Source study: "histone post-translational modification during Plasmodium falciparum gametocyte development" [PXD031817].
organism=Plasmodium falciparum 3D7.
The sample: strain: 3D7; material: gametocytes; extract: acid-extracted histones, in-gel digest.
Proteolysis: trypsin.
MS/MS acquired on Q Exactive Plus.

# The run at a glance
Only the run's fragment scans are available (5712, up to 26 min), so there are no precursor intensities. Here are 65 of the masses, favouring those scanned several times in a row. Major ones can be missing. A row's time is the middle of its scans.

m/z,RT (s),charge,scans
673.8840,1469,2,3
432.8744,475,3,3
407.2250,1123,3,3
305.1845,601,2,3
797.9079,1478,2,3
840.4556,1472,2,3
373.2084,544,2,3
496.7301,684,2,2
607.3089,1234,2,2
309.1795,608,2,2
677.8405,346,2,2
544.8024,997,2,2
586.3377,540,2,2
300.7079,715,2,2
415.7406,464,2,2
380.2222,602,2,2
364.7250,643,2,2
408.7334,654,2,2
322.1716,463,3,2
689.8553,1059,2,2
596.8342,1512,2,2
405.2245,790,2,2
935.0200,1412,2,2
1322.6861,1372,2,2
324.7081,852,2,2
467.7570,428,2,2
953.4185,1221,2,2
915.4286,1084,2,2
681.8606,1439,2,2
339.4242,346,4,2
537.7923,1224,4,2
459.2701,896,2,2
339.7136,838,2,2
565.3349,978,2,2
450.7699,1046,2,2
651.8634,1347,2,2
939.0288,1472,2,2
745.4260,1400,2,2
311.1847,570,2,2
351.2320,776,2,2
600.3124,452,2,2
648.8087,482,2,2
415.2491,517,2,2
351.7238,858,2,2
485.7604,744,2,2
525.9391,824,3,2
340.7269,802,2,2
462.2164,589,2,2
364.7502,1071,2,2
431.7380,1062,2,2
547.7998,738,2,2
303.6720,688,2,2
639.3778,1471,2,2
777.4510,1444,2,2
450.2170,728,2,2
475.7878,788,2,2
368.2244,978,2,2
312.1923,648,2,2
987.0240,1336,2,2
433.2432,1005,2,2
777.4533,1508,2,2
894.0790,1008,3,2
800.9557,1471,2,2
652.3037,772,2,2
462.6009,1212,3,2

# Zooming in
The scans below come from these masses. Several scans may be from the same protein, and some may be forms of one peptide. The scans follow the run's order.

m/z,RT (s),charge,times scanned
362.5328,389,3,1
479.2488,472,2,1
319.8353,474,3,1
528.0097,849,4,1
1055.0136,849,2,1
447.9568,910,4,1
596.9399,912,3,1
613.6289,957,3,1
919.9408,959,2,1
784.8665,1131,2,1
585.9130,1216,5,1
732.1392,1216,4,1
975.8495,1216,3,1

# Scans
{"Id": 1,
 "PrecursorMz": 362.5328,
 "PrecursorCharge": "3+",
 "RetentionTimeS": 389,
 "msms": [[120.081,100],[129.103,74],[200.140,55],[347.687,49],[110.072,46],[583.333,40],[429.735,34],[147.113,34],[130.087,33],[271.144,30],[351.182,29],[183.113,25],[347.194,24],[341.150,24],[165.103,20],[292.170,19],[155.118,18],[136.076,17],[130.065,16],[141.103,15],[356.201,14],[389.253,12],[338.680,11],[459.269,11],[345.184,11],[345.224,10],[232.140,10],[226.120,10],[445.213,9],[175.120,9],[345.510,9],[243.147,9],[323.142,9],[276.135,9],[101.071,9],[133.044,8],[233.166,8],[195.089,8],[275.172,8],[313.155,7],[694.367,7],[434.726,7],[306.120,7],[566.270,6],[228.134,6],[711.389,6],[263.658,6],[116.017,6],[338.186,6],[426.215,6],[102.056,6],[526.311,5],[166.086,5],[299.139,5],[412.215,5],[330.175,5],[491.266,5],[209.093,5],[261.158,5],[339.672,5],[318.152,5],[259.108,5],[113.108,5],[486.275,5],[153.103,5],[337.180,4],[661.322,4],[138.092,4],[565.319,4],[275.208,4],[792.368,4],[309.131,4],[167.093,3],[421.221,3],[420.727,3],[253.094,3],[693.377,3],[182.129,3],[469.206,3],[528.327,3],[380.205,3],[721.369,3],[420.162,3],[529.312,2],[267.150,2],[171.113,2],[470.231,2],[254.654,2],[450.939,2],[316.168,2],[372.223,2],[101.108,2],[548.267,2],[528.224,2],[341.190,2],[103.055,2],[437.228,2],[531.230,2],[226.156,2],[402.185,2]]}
Fragment annotation:
147.113 y1 +K
275.208 y2 +K
389.253 y3 +N
526.311 y4 +H
263.658 y4++
583.333 y5 +G
292.170 y5++
711.389 y6 +Q
356.201 y6++
429.735 y7++ +F
486.275 y8++ +L
228.134 b2 +NL
129.103 y1-H2O
130.087 y1-NH3
372.223 y3-NH3
694.367 y6-NH3
347.687 y6-NH3++
421.221 y7-NH3++
200.140 a2
167.093 int. GH-CO
195.089 int. GH
233.166 int. LF-CO
243.147 int. NK
261.158 int. LF
276.135 int. FQ
309.131 int. GHN
380.205 int. HNK
437.228 int. GHNK
101.071 Imm-Q
101.108 Imm-K
110.072 Imm-H
120.081 Imm-F
Best match: NLFQGHNKK
Match confidence: 0.99
Protein: Uncharacterized protein (PF3D7_0608600, C6KST4)

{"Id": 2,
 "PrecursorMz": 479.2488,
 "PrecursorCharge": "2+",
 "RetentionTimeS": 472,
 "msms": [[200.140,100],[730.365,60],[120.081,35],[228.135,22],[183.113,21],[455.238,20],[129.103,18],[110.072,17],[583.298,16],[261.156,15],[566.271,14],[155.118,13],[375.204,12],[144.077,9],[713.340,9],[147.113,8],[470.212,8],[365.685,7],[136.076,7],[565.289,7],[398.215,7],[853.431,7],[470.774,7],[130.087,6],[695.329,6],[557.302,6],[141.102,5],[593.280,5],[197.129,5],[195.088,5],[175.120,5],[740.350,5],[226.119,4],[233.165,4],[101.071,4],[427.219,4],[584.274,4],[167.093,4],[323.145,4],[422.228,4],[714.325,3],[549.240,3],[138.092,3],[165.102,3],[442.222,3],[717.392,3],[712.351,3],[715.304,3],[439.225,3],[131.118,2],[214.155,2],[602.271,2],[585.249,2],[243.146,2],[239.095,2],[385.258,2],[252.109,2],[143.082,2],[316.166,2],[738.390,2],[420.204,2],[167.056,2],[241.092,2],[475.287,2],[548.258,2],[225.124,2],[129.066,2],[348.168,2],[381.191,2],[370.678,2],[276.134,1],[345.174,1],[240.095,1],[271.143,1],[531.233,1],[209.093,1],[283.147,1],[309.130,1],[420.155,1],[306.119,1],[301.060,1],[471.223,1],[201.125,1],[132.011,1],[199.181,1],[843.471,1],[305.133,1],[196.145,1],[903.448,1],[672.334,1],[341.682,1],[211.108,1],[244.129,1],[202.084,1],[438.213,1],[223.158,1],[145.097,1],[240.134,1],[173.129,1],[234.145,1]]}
Relative to scan 1, this peptide measures about 128.09 Da lighter. The peaks in common include that scan's b2 and y1. Shifted by that mass, divided by the ion's charge: scan 1's y3 to 261.156 (y2 here), y4 to 398.215 (y3 here), y5 to 455.238 (y4 here), y6 to 583.298 (y5 here), y7++ to 365.685 (y6++ here).
Fragment annotation:
147.113 y1 +K
261.156 y2 +N
398.215 y3 +H
455.238 y4 +G
583.298 y5 +Q
730.365 y6 +F
365.685 y6++
422.228 y7++ +L
228.135 b2 +NL
375.204 b3 +F
129.103 y1-H2O
130.087 y1-NH3
243.146 y2-H2O
244.129 y2-NH3
381.191 y3-NH3
438.213 y4-NH3
566.271 y5-NH3
713.340 y6-NH3
211.108 b2-NH3
200.140 a2
167.093 int. GH-CO
195.088 int. GH
252.109 int. HN
276.134 int. FQ
309.130 int. GHN
323.145 int. QGH
470.212 int. FQGH
101.071 Imm-Q
110.072 Imm-H
120.081 Imm-F
Best match: NLFQGHNK
Match confidence: 0.99
Protein: Uncharacterized protein (PF3D7_0608600, C6KST4)

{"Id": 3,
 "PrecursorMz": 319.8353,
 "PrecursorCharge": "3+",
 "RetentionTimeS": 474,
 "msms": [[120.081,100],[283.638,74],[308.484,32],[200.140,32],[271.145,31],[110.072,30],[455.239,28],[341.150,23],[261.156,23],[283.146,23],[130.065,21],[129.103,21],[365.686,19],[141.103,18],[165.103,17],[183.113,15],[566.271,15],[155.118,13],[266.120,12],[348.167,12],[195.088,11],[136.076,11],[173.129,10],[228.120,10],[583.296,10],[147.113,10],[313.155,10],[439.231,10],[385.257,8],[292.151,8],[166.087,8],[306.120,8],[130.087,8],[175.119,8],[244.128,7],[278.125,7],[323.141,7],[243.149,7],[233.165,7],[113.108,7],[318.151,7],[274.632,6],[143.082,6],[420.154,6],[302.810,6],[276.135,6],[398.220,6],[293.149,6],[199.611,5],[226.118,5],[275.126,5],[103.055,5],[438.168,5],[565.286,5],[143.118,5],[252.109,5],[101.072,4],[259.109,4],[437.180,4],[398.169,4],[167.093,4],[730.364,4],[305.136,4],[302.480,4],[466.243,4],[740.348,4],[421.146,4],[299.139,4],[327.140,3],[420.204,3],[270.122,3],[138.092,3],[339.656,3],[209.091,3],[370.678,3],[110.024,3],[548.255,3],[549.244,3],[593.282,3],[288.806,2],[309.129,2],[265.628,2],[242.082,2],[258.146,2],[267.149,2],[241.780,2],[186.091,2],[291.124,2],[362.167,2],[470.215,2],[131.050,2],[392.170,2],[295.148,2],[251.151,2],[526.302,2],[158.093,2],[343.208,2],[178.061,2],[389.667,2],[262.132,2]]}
The same neutral mass as scan 2, in a different charge state and at about the same time. Recurring here: scan 2's y1, y2, y4, y5, y6 and y6++.
Fragment annotation:
147.113 y1 +K
261.156 y2 +N
199.611 y3++ +H
455.239 y4 +G
228.120 y4++
583.296 y5 +Q
292.151 y5++
730.364 y6 +F
365.686 y6++
129.103 y1-H2O
130.087 y1-NH3
244.128 y2-NH3
566.271 y5-NH3
283.638 y5-NH3++
200.140 a2
167.093 int. GH-CO
195.088 int. GH
252.109 int. HN
276.135 int. FQ
309.129 int. GHN
470.215 int. FQGH
101.072 Imm-Q
110.072 Imm-H
120.081 Imm-F
Best match: NLFQGHNK
Match confidence: 0.99
Protein: Uncharacterized protein (PF3D7_0608600, C6KST4)

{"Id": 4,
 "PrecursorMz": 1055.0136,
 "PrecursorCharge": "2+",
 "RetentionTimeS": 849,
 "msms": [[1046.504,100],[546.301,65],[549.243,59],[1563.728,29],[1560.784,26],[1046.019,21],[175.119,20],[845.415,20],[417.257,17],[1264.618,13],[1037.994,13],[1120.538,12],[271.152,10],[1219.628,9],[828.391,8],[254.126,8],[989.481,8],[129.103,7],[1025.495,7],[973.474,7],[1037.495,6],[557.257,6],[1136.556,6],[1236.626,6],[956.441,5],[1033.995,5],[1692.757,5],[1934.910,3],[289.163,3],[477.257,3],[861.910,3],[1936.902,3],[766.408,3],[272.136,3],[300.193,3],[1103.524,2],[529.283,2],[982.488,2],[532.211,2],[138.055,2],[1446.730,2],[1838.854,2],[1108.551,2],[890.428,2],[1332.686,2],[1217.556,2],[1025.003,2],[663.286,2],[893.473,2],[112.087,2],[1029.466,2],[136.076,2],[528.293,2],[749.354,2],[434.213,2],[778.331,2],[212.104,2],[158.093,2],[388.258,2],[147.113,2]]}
Fragment annotation:
175.119 y1 +R
289.163 y2 +N
417.257 y3 +K
546.301 y4 +E
845.415 y7 +PSD
973.474 y8 +Q
1120.538 y9 +F
1219.628 y10 +V
1332.686 y11 +L
1446.730 y12 +N
1560.784 y13 +N
1838.854 y15 +YD
271.152 b2 +NR
434.213 b3 +Y
549.243 b4 +D
663.286 b5 +N
890.428 b7 +NL
989.481 b8 +V
1136.556 b9 +F
1264.618 b10 +Q
1563.728 b13 +PSD
1692.757 b14 +E
1934.910 b16 +KN
158.093 y1-NH3
272.136 y2-NH3
528.293 y4-H2O
529.283 y4-NH3
828.391 y7-NH3
956.441 y8-NH3
1103.524 y9-NH3
254.126 b2-NH3
532.211 b4-NH3
1108.551 a9
1046.019 precursor-H2O++
1046.504 precursor-NH3++
557.257 int. PSDEK
112.087 Imm-R-NH3
136.076 Imm-Y
Best match: NRYDNNLVFQPSDEKNR
Match confidence: 0.99
Protein: Uncharacterized protein (PF3D7_0608600, C6KST4)

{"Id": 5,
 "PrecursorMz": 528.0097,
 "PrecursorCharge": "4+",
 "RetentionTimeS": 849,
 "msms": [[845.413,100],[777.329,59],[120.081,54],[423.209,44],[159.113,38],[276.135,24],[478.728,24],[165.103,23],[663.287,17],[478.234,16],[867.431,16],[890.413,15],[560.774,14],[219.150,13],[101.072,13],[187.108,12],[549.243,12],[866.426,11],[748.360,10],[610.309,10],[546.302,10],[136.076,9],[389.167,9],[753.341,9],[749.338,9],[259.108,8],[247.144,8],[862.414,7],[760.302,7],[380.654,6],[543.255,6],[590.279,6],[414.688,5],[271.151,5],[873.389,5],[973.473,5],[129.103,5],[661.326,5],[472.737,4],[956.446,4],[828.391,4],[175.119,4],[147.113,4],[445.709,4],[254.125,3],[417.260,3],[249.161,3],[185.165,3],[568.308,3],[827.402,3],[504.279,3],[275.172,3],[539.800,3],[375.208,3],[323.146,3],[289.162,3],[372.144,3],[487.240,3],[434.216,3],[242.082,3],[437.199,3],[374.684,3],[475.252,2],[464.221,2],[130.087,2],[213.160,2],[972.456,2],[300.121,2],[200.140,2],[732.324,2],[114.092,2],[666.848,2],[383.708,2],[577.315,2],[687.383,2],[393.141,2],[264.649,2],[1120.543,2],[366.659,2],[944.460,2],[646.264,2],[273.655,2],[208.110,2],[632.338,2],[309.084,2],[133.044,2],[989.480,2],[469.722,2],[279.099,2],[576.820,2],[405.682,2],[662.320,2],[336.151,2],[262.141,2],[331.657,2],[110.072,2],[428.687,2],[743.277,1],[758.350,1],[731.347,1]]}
The same neutral mass as scan 4, in a different charge state and at about the same time. Shared peaks include scan 4's b8, y1, y2, y3, y4, y7, y8 and y9.
Fragment annotation:
175.119 y1 +R
289.162 y2 +N
417.260 y3 +K
546.302 y4 +E
273.655 y4++
661.326 y5 +D
748.360 y6 +S
374.684 y6++
845.413 y7 +P
423.209 y7++
973.473 y8 +Q
487.240 y8++
1120.543 y9 +F
560.774 y9++
610.309 y10++ +V
666.848 y11++ +L
271.151 b2 +NR
434.216 b3 +Y
549.243 b4 +D
663.287 b5 +N
777.329 b6 +N
389.167 b6++
890.413 b7 +L
445.709 b7++
989.480 b8 +V
264.649 y4-H2O++
827.402 y7-H2O
828.391 y7-NH3
956.446 y8-NH3
478.234 y8-H2O++
478.728 y8-NH3++
254.125 b2-NH3
646.264 b5-NH3
760.302 b6-NH3
380.654 b6-NH3++
873.389 b7-NH3
437.199 b7-NH3++
972.456 b8-NH3
749.338 a6
862.414 a7
185.165 int. LV-CO
213.160 int. LV
219.150 int. VF-CO
247.144 int. VF
276.135 int. FQ
279.099 int. YD
300.121 int. PSD
393.141 int. YDN
101.072 Imm-Q
120.081 Imm-F
136.076 Imm-Y
Best match: NRYDNNLVFQPSDEKNR
Match confidence: 0.99
Protein: Uncharacterized protein (PF3D7_0608600, C6KST4)

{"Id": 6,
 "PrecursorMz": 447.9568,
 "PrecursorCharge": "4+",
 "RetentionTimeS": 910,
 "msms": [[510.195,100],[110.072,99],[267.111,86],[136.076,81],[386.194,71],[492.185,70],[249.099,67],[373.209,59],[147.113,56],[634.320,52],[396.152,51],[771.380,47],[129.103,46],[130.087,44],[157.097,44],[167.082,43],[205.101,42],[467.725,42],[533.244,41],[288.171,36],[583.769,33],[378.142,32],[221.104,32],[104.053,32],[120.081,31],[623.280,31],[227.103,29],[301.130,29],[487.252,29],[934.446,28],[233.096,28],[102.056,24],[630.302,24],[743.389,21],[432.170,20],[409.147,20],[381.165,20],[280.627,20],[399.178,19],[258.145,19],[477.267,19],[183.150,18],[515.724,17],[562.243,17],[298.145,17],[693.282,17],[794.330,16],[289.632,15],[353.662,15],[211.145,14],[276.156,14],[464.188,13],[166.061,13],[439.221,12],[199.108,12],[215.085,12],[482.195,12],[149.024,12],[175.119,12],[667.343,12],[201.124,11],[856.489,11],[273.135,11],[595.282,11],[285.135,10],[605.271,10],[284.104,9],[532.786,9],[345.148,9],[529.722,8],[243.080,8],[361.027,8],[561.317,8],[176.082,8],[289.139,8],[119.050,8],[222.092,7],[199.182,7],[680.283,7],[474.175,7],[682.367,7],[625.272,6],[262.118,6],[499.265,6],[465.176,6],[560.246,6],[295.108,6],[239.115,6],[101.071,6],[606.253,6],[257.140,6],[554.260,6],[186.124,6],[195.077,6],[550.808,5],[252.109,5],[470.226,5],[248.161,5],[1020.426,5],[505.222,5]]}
Fragment annotation:
147.113 y1 +K
276.156 y2 +E
373.209 y3 +P
487.252 y4 +N
634.320 y5 +F
771.380 y6 +H
386.194 y6++
934.446 y7 +Y
467.725 y7++
533.244 y8++ +M
583.769 y9++ +T
267.111 b2 +EH
396.152 b3 +E
510.195 b4 +N
623.280 b5 +I
505.222 b12+++
129.103 y1-H2O
130.087 y1-NH3
258.145 y2-H2O
470.226 y4-NH3
249.099 b2-H2O
378.142 b3-H2O
492.185 b4-H2O
605.271 b5-H2O
606.253 b5-NH3
353.662 b6-H2O++
102.056 a1
239.115 a2
595.282 a5
199.108 int. PE-CO
205.101 int. TM-CO
215.085 int. TM-H2O
227.103 int. PE
233.096 int. TM
257.140 int. HF-CO
262.118 int. FN
273.135 int. YH-CO
285.135 int. HF
301.130 int. YH
399.178 int. HFN
432.170 int. MYH
562.243 int. YHFN
104.053 Imm-M
110.072 Imm-H
120.081 Imm-F
136.076 Imm-Y
Best match: EHENITMYHFNPEK
Match confidence: 0.99
Protein: Uncharacterized protein (PF3D7_0608600, C6KST4)

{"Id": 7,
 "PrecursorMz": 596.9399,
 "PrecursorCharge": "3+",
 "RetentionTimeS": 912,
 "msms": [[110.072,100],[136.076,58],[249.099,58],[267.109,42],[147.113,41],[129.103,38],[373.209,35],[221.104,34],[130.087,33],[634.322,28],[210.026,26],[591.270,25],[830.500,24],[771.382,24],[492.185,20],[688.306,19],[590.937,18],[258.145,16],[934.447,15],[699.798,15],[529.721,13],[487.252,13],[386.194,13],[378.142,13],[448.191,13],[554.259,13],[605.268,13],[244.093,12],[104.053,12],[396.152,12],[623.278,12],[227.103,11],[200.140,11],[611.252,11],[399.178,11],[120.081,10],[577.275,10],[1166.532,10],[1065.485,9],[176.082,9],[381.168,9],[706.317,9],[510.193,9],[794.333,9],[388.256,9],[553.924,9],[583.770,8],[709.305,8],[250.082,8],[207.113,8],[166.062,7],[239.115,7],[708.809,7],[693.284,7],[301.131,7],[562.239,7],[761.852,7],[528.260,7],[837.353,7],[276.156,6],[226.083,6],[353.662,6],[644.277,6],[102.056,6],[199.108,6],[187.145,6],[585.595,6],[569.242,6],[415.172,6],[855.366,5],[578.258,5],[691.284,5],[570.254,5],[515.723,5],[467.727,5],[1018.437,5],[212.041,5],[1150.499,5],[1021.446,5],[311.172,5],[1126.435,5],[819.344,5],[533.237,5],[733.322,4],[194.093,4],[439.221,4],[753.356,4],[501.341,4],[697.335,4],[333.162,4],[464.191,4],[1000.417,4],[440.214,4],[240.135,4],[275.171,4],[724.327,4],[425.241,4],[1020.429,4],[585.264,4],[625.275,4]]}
The same neutral mass as scan 6, at another charge and at about the same time. Recurring here: that scan's y3, y4, y5, y6, y6++, y7, y7++ and y9++.
Fragment annotation:
147.113 y1 +K
276.156 y2 +E
373.209 y3 +P
487.252 y4 +N
634.322 y5 +F
771.382 y6 +H
386.194 y6++
934.447 y7 +Y
467.727 y7++
1065.485 y8 +M
1166.532 y9 +T
583.770 y9++
697.335 y11++ +NI
761.852 y12++ +E
553.924 y13+++ +H
267.109 b2 +EH
396.152 b3 +E
510.193 b4 +N
623.278 b5 +I
724.327 b6 +T
855.366 b7 +M
1018.437 b8 +Y
708.809 b11++ +HFN
129.103 y1-H2O
130.087 y1-NH3
258.145 y2-H2O
249.099 b2-H2O
378.142 b3-H2O
492.185 b4-H2O
605.268 b5-H2O
706.317 b6-H2O
353.662 b6-H2O++
837.353 b7-H2O
1000.417 b8-H2O
569.242 b9-H2O++
699.798 b11-H2O++
102.056 a1
239.115 a2
590.937 precursor-H2O+++
591.270 precursor-NH3+++
199.108 int. PE-CO
226.083 int. EN-H2O
227.103 int. PE
244.093 int. EN
301.131 int. YH
399.178 int. HFN
562.239 int. YHFN
104.053 Imm-M
110.072 Imm-H
120.081 Imm-F
136.076 Imm-Y
554.259 y13+++ 13C
709.305 b11++ 13C
Best match: EHENITMYHFNPEK
Match confidence: 0.99
Protein: Uncharacterized protein (PF3D7_0608600, C6KST4)
Likely also present: HNYIHDDYYMYEK (3+, m/z 597.59): b3 415.172, y3 439.221, b4 528.260, y5 733.322, y8 1126.435

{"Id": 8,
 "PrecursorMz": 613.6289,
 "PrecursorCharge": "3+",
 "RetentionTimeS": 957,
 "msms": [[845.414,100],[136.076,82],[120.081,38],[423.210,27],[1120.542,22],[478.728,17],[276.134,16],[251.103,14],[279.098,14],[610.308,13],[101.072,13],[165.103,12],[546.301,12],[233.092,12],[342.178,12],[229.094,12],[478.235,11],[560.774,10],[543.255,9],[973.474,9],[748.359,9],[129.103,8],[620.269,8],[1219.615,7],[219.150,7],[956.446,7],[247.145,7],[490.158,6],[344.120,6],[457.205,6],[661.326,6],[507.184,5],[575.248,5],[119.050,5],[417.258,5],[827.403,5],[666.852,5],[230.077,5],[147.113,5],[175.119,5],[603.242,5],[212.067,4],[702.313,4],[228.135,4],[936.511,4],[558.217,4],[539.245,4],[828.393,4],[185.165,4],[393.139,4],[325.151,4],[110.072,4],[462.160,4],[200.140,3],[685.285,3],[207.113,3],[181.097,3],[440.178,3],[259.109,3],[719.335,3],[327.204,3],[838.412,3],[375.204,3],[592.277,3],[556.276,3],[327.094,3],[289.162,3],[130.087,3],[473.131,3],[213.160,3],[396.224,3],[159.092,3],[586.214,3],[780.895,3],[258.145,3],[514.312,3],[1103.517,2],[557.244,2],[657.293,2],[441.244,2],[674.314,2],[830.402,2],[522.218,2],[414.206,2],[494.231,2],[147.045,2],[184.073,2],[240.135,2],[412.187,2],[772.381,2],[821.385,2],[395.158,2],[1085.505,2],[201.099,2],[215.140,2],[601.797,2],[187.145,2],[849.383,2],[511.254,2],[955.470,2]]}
Against scan 5, the neutral mass is about 270.14 Da lighter. Recurring here: scan 5's y6, y7, y7++, y8, y9, y9++, y10++ and y11++. Moved by the same mass: scan 5's b4 to 279.098 (b2 here), b5 to 393.139 (b3 here), b6 to 507.184 (b4 here), b7 to 620.269 (b5 here), b8 to 719.335 (b6 here).
Fragment annotation:
175.119 y1 +R
289.162 y2 +N
417.258 y3 +K
546.301 y4 +E
661.326 y5 +D
748.359 y6 +S
845.414 y7 +P
423.210 y7++
973.474 y8 +Q
1120.542 y9 +F
560.774 y9++
1219.615 y10 +V
610.308 y10++
666.852 y11++ +L
780.895 y13++ +NN
838.412 y14++ +D
279.098 b2 +YD
393.139 b3 +N
507.184 b4 +N
620.269 b5 +L
719.335 b6 +V
827.403 y7-H2O
828.393 y7-NH3
414.206 y7-H2O++
955.470 y8-H2O
956.446 y8-NH3
478.235 y8-H2O++
478.728 y8-NH3++
1103.517 y9-NH3
601.797 y10-NH3++
772.381 y13-NH3++
490.158 b4-NH3
603.242 b5-NH3
702.313 b6-NH3
849.383 b7-NH3
251.103 a2
592.277 a5
185.165 int. LV-CO
200.140 int. NL-CO
201.099 int. NN-CO
213.160 int. LV
219.150 int. VF-CO
228.135 int. NL
229.094 int. NN
230.077 int. DN
240.135 int. EK-H2O
247.145 int. VF
258.145 int. EK
276.134 int. FQ
327.204 int. NLV
342.178 int. NNL
344.120 int. DNN
375.204 int. VFQ
441.244 int. NNLV
457.205 int. DNNL
101.072 Imm-Q
120.081 Imm-F
136.076 Imm-Y
Best match: YDNNLVFQPSDEKNR
Match confidence: 0.99
Protein: Uncharacterized protein (PF3D7_0608600, C6KST4)

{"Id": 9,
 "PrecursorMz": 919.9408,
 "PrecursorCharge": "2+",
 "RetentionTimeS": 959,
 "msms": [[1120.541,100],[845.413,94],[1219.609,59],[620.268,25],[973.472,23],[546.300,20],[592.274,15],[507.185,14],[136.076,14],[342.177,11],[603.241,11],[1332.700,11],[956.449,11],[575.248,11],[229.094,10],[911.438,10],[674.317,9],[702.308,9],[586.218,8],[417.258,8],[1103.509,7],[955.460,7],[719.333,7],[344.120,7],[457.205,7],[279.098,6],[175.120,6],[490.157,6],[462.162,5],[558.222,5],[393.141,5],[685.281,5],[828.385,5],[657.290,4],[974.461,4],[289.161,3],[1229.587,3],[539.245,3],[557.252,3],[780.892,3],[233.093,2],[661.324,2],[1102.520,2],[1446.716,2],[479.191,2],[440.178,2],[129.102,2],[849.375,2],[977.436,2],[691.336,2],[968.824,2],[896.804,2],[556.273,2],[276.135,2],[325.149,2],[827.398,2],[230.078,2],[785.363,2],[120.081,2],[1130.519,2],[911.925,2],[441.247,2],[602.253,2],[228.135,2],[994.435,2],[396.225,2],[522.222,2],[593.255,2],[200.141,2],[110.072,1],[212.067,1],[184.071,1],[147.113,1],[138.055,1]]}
The same neutral mass as scan 8, in a different charge state and at about the same time. Recurring here: that scan's y3, y4, y5, y7, y8, y9, y10 and y13++.
Fragment annotation:
175.120 y1 +R
289.161 y2 +N
417.258 y3 +K
546.300 y4 +E
661.324 y5 +D
845.413 y7 +PS
973.472 y8 +Q
1120.541 y9 +F
1219.609 y10 +V
1332.700 y11 +L
780.892 y13++ +NN
279.098 b2 +YD
393.141 b3 +N
507.185 b4 +N
620.268 b5 +L
719.333 b6 +V
827.398 y7-H2O
828.385 y7-NH3
955.460 y8-H2O
956.449 y8-NH3
1103.509 y9-NH3
490.157 b4-NH3
602.253 b5-H2O
603.241 b5-NH3
702.308 b6-NH3
849.375 b7-NH3
977.436 b8-NH3
479.191 a4
592.274 a5
200.141 int. NL-CO
228.135 int. NL
229.094 int. NN
230.078 int. DN
276.135 int. FQ
342.177 int. NNL
344.120 int. DNN
441.247 int. NNLV
457.205 int. DNNL
120.081 Imm-F
136.076 Imm-Y
Best match: YDNNLVFQPSDEKNR
Match confidence: 0.99
Protein: Uncharacterized protein (PF3D7_0608600, C6KST4)

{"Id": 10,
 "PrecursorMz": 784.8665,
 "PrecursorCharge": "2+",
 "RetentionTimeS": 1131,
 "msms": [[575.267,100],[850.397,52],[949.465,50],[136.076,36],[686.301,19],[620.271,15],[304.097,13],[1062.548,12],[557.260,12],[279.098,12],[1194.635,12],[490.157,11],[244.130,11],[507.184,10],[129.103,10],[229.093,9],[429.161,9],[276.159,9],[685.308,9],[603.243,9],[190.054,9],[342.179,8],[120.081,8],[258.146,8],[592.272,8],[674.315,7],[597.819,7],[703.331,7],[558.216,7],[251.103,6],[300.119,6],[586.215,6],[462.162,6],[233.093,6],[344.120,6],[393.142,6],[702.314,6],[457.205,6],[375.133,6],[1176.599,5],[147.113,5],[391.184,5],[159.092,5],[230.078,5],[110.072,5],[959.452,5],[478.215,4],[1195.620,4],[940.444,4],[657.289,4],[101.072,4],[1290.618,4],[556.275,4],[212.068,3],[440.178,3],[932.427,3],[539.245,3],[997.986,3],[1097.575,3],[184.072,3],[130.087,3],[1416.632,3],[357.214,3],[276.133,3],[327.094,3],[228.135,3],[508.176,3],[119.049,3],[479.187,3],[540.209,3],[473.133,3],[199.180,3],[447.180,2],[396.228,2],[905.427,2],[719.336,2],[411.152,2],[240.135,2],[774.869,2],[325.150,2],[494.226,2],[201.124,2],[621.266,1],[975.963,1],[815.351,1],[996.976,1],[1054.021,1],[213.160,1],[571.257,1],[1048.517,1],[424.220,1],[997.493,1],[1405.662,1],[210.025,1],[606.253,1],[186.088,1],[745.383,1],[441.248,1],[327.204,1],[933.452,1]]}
Compared with scan 8, the neutral mass is about 270.15 Da lighter. Shared peaks include that scan's b2, b3, b4, b5 and b6. Moved by the same mass: scan 8's y3 to 147.113 (y1 here), y4 to 276.159 (y2 here), y5 to 391.184 (y3 here), y6 to 478.215 (y4 here), y7 to 575.267 (y5 here).
Fragment annotation:
147.113 y1 +K
276.159 y2 +E
391.184 y3 +D
478.215 y4 +S
575.267 y5 +P
703.331 y6 +Q
850.397 y7 +F
949.465 y8 +V
1062.548 y9 +L
1176.599 y10 +N
1290.618 y11 +N
1405.662 y12 +D
279.098 b2 +YD
393.142 b3 +N
507.184 b4 +N
620.271 b5 +L
719.336 b6 +V
129.103 y1-H2O
130.087 y1-NH3
258.146 y2-H2O
557.260 y5-H2O
685.308 y6-H2O
686.301 y6-NH3
932.427 y8-NH3
375.133 b3-H2O
490.157 b4-NH3
603.243 b5-NH3
702.314 b6-NH3
251.103 a2
479.187 a4
592.272 a5
213.160 int. LV
228.135 int. NL
229.093 int. NN
230.078 int. DN
276.133 int. FQ
300.119 int. PSD
327.204 int. NLV
342.179 int. NNL
344.120 int. DNN
429.161 int. PSDE
441.248 int. NNLV
457.205 int. DNNL
101.072 Imm-Q
120.081 Imm-F
136.076 Imm-Y
Best match: YDNNLVFQPSDEK
Match confidence: 0.99
Protein: Uncharacterized protein (PF3D7_0608600, C6KST4)

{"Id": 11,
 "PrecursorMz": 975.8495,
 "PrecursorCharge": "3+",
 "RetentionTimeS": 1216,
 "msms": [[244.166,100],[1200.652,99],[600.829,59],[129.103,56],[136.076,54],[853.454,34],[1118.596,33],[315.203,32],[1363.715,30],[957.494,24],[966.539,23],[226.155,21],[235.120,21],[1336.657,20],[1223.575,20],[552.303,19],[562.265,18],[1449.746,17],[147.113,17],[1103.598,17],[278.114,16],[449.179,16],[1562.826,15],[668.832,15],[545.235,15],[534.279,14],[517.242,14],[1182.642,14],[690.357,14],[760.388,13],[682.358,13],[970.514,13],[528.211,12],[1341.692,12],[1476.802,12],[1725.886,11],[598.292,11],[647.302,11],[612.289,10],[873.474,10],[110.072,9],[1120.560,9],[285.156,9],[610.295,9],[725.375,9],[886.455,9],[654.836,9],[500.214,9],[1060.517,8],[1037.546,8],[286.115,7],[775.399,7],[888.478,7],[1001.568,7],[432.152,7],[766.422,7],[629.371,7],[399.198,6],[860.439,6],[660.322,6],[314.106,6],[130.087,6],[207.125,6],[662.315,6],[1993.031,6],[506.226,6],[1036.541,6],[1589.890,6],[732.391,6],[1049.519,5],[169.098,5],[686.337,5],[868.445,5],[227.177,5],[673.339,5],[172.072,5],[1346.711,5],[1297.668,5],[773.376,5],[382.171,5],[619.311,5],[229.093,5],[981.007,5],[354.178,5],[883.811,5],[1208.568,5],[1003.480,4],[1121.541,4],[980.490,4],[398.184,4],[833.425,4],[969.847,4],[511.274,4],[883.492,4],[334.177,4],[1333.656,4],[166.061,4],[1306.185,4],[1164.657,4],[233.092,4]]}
Fragment annotation:
147.113 y1 +K
244.166 y2 +P
315.203 y3 +A
766.422 y7
853.454 y8 +S
966.539 y9 +I
1103.598 y10 +H
552.303 y10++
1200.652 y11 +P
600.829 y11++
1363.715 y12 +Y
682.358 y12++
1476.802 y13 +I
1589.890 y14 +L
1118.596 y20++
1182.642 y21++ +K
278.114 b2 +YN
449.179 b4 +NG
562.265 b5 +L
690.357 b6 +K
1003.480 b9 +PSE
1060.517 b10 +G
1223.575 b11 +Y
612.289 b11++
1336.657 b12 +L
668.832 b12++
1449.746 b13 +L
725.375 b13++
1562.826 b14 +I
1725.886 b15 +Y
1341.692 b24++
129.103 y1-H2O
130.087 y1-NH3
226.155 y2-H2O
432.152 b4-NH3
545.235 b5-NH3
673.339 b6-NH3
660.322 b12-NH3++
1297.668 b23-NH3++
969.847 precursor-H2O+++
169.098 int. AP
172.072 int. NG
207.125 int. PH-CO
227.177 int. LL
229.093 int. NN
235.120 int. PH
285.156 int. NGL
286.115 int. NNG
334.177 int. GYL
398.184 int. YPH
399.198 int. NNGL
647.302 int. PSEGYL
686.337 int. PHISHN
110.072 Imm-H
136.076 Imm-Y
Best match: YNNGLKPSEGYLLIYPHISHNSIAPK
Match confidence: 0.99
Protein: Uncharacterized protein (PF3D7_0608600, C6KST4)

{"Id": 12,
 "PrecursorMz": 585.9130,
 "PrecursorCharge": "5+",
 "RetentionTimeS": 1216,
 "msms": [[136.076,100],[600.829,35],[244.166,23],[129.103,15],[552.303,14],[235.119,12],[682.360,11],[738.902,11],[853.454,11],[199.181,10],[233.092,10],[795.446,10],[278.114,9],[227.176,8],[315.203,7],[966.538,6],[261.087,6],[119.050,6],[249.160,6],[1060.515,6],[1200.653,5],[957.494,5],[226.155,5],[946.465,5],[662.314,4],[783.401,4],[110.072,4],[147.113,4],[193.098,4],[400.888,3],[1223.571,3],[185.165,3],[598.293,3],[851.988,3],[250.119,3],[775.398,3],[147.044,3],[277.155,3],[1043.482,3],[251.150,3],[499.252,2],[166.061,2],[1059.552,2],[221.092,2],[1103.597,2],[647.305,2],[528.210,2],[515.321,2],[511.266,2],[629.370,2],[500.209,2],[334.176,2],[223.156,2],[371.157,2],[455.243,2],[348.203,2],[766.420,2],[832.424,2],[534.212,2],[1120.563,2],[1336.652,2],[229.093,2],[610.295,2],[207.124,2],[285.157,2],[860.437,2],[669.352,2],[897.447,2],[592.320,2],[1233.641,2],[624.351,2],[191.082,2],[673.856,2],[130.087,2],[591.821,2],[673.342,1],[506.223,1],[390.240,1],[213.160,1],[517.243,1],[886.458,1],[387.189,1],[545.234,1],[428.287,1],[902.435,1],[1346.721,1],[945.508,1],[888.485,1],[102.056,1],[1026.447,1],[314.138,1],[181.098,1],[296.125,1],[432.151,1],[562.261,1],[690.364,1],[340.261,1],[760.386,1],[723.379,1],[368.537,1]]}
Same neutral mass as scan 11, at another charge and at about the same time. Shared peaks include that scan's y7, y8, y9, y10, y10++, y11, y11++ and y12++.
Fragment annotation:
147.113 y1 +K
244.166 y2 +P
315.203 y3 +A
428.287 y4 +I
515.321 y5 +S
766.420 y7 +HN
853.454 y8 +S
285.157 y8+++
966.538 y9 +I
1103.597 y10 +H
552.303 y10++
368.537 y10+++
1200.653 y11 +P
600.829 y11++
400.888 y11+++
682.360 y12++ +Y
455.243 y12+++
738.902 y13++ +I
795.446 y14++ +L
851.988 y15++ +L
278.114 b2 +YN
562.261 b5 +NGL
690.364 b6 +K
1060.515 b10
1223.571 b11 +Y
1336.652 b12 +L
129.103 y1-H2O
130.087 y1-NH3
226.155 y2-H2O
249.160 y5-H2O++
591.821 y11-H2O++
592.320 y11-NH3++
261.087 b2-NH3
432.151 b4-NH3
545.234 b5-NH3
1043.482 b10-NH3
250.119 a2
193.098 int. GY-CO
199.181 int. LL-CO
207.124 int. PH-CO
221.092 int. GY
223.156 int. HI-CO
227.176 int. LL
229.093 int. NN
235.119 int. PH
251.150 int. HI
277.155 int. YL
296.125 int. PSE-H2O
314.138 int. PSE
334.176 int. GYL
340.261 int. LLI
348.203 int. PHI
371.157 int. PSEG
390.240 int. YLL
511.266 int. IYPH
647.305 int. PSEGYL
102.056 Imm-E
110.072 Imm-H
136.076 Imm-Y
Best match: YNNGLKPSEGYLLIYPHISHNSIAPK
Match confidence: 0.99
Protein: Uncharacterized protein (PF3D7_0608600, C6KST4)

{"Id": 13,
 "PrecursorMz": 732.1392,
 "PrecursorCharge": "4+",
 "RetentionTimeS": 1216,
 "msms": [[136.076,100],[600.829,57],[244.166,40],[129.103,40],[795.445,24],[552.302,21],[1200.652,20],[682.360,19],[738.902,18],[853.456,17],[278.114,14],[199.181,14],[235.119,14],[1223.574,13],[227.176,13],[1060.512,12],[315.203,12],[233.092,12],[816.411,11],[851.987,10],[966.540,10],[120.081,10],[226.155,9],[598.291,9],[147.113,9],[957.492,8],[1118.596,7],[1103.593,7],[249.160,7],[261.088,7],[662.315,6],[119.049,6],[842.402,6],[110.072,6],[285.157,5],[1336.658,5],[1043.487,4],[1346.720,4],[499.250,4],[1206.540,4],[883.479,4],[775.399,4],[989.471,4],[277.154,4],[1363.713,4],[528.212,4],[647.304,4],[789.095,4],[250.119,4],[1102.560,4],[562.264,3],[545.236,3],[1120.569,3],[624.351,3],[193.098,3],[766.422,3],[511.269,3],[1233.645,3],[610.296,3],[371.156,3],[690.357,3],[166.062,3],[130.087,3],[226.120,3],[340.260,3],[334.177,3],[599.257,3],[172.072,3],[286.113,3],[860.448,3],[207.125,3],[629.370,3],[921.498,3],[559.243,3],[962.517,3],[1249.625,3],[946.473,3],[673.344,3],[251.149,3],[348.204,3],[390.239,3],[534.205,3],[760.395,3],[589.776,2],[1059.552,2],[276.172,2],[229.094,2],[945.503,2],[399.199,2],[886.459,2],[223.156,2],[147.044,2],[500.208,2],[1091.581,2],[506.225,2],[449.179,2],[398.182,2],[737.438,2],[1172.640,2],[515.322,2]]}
Same neutral mass as scan 12, in a different charge state and at about the same time. The peaks in common include that scan's y10, y10++, y11, y11++, y12++, y13++, y14++ and y15++.
Fragment annotation:
147.113 y1 +K
244.166 y2 +P
315.203 y3 +A
515.322 y5 +SI
629.370 y6 +N
766.422 y7 +H
853.456 y8 +S
285.157 y8+++
966.540 y9 +I
1103.593 y10 +H
552.302 y10++
1200.652 y11 +P
600.829 y11++
1363.713 y12 +Y
682.360 y12++
738.902 y13++ +I
795.445 y14++ +L
851.987 y15++ +L
1118.596 y20++
883.479 y24+++
921.498 y25+++ +N
278.114 b2 +YN
449.179 b4 +NG
562.264 b5 +L
690.357 b6 +K
1060.512 b10
1223.574 b11 +Y
1336.658 b12 +L
1249.625 b22++
129.103 y1-H2O
130.087 y1-NH3
226.155 y2-H2O
249.160 y5-H2O++
261.088 b2-NH3
545.236 b5-NH3
1043.487 b10-NH3
1206.540 b11-NH3
250.119 a2
172.072 int. NG
199.181 int. LL-CO
207.125 int. PH-CO
223.156 int. HI-CO
227.176 int. LL
229.094 int. NN
235.119 int. PH
251.149 int. HI
277.154 int. YL
286.113 int. NNG
334.177 int. GYL
340.260 int. LLI
348.204 int. PHI
371.156 int. PSEG
390.239 int. YLL
398.182 int. YPH
399.199 int. NNGL
511.269 int. IYPH
647.304 int. PSEGYL
110.072 Imm-H
136.076 Imm-Y
Best match: YNNGLKPSEGYLLIYPHISHNSIAPK
Match confidence: 0.99
Protein: Uncharacterized protein (PF3D7_0608600, C6KST4)

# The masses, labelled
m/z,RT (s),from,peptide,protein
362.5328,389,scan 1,NLFQGHNKK,Uncharacterized protein (C6KST4)
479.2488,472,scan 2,NLFQGHNK,Uncharacterized protein (C6KST4)
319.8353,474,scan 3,NLFQGHNK,Uncharacterized protein (C6KST4)
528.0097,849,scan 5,NRYDNNLVFQPSDEKNR,Uncharacterized protein (C6KST4)
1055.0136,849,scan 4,NRYDNNLVFQPSDEKNR,Uncharacterized protein (C6KST4)
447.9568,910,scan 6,EHENITMYHFNPEK,Uncharacterized protein (C6KST4)
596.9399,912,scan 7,EHENITMYHFNPEK,Uncharacterized protein (C6KST4)
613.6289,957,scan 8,YDNNLVFQPSDEKNR,Uncharacterized protein (C6KST4)
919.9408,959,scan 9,YDNNLVFQPSDEKNR,Uncharacterized protein (C6KST4)
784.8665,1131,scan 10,YDNNLVFQPSDEK,Uncharacterized protein (C6KST4)
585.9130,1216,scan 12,YNNGLKPSEGYLLIYPHISHNSIAPK,Uncharacterized protein (C6KST4)
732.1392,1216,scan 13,YNNGLKPSEGYLLIYPHISHNSIAPK,Uncharacterized protein (C6KST4)
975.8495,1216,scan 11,YNNGLKPSEGYLLIYPHISHNSIAPK,Uncharacterized protein (C6KST4)

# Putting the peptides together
- Scans 1, 2, 3, 4, 5, 6, 7, 8, 9, 10, 11, 12 and 13: 7 peptides of Uncharacterized protein (PF3D7_0608600, C6KST4). These scans cover residues 189-214, 231-244 and 249-274 of its 283 residues.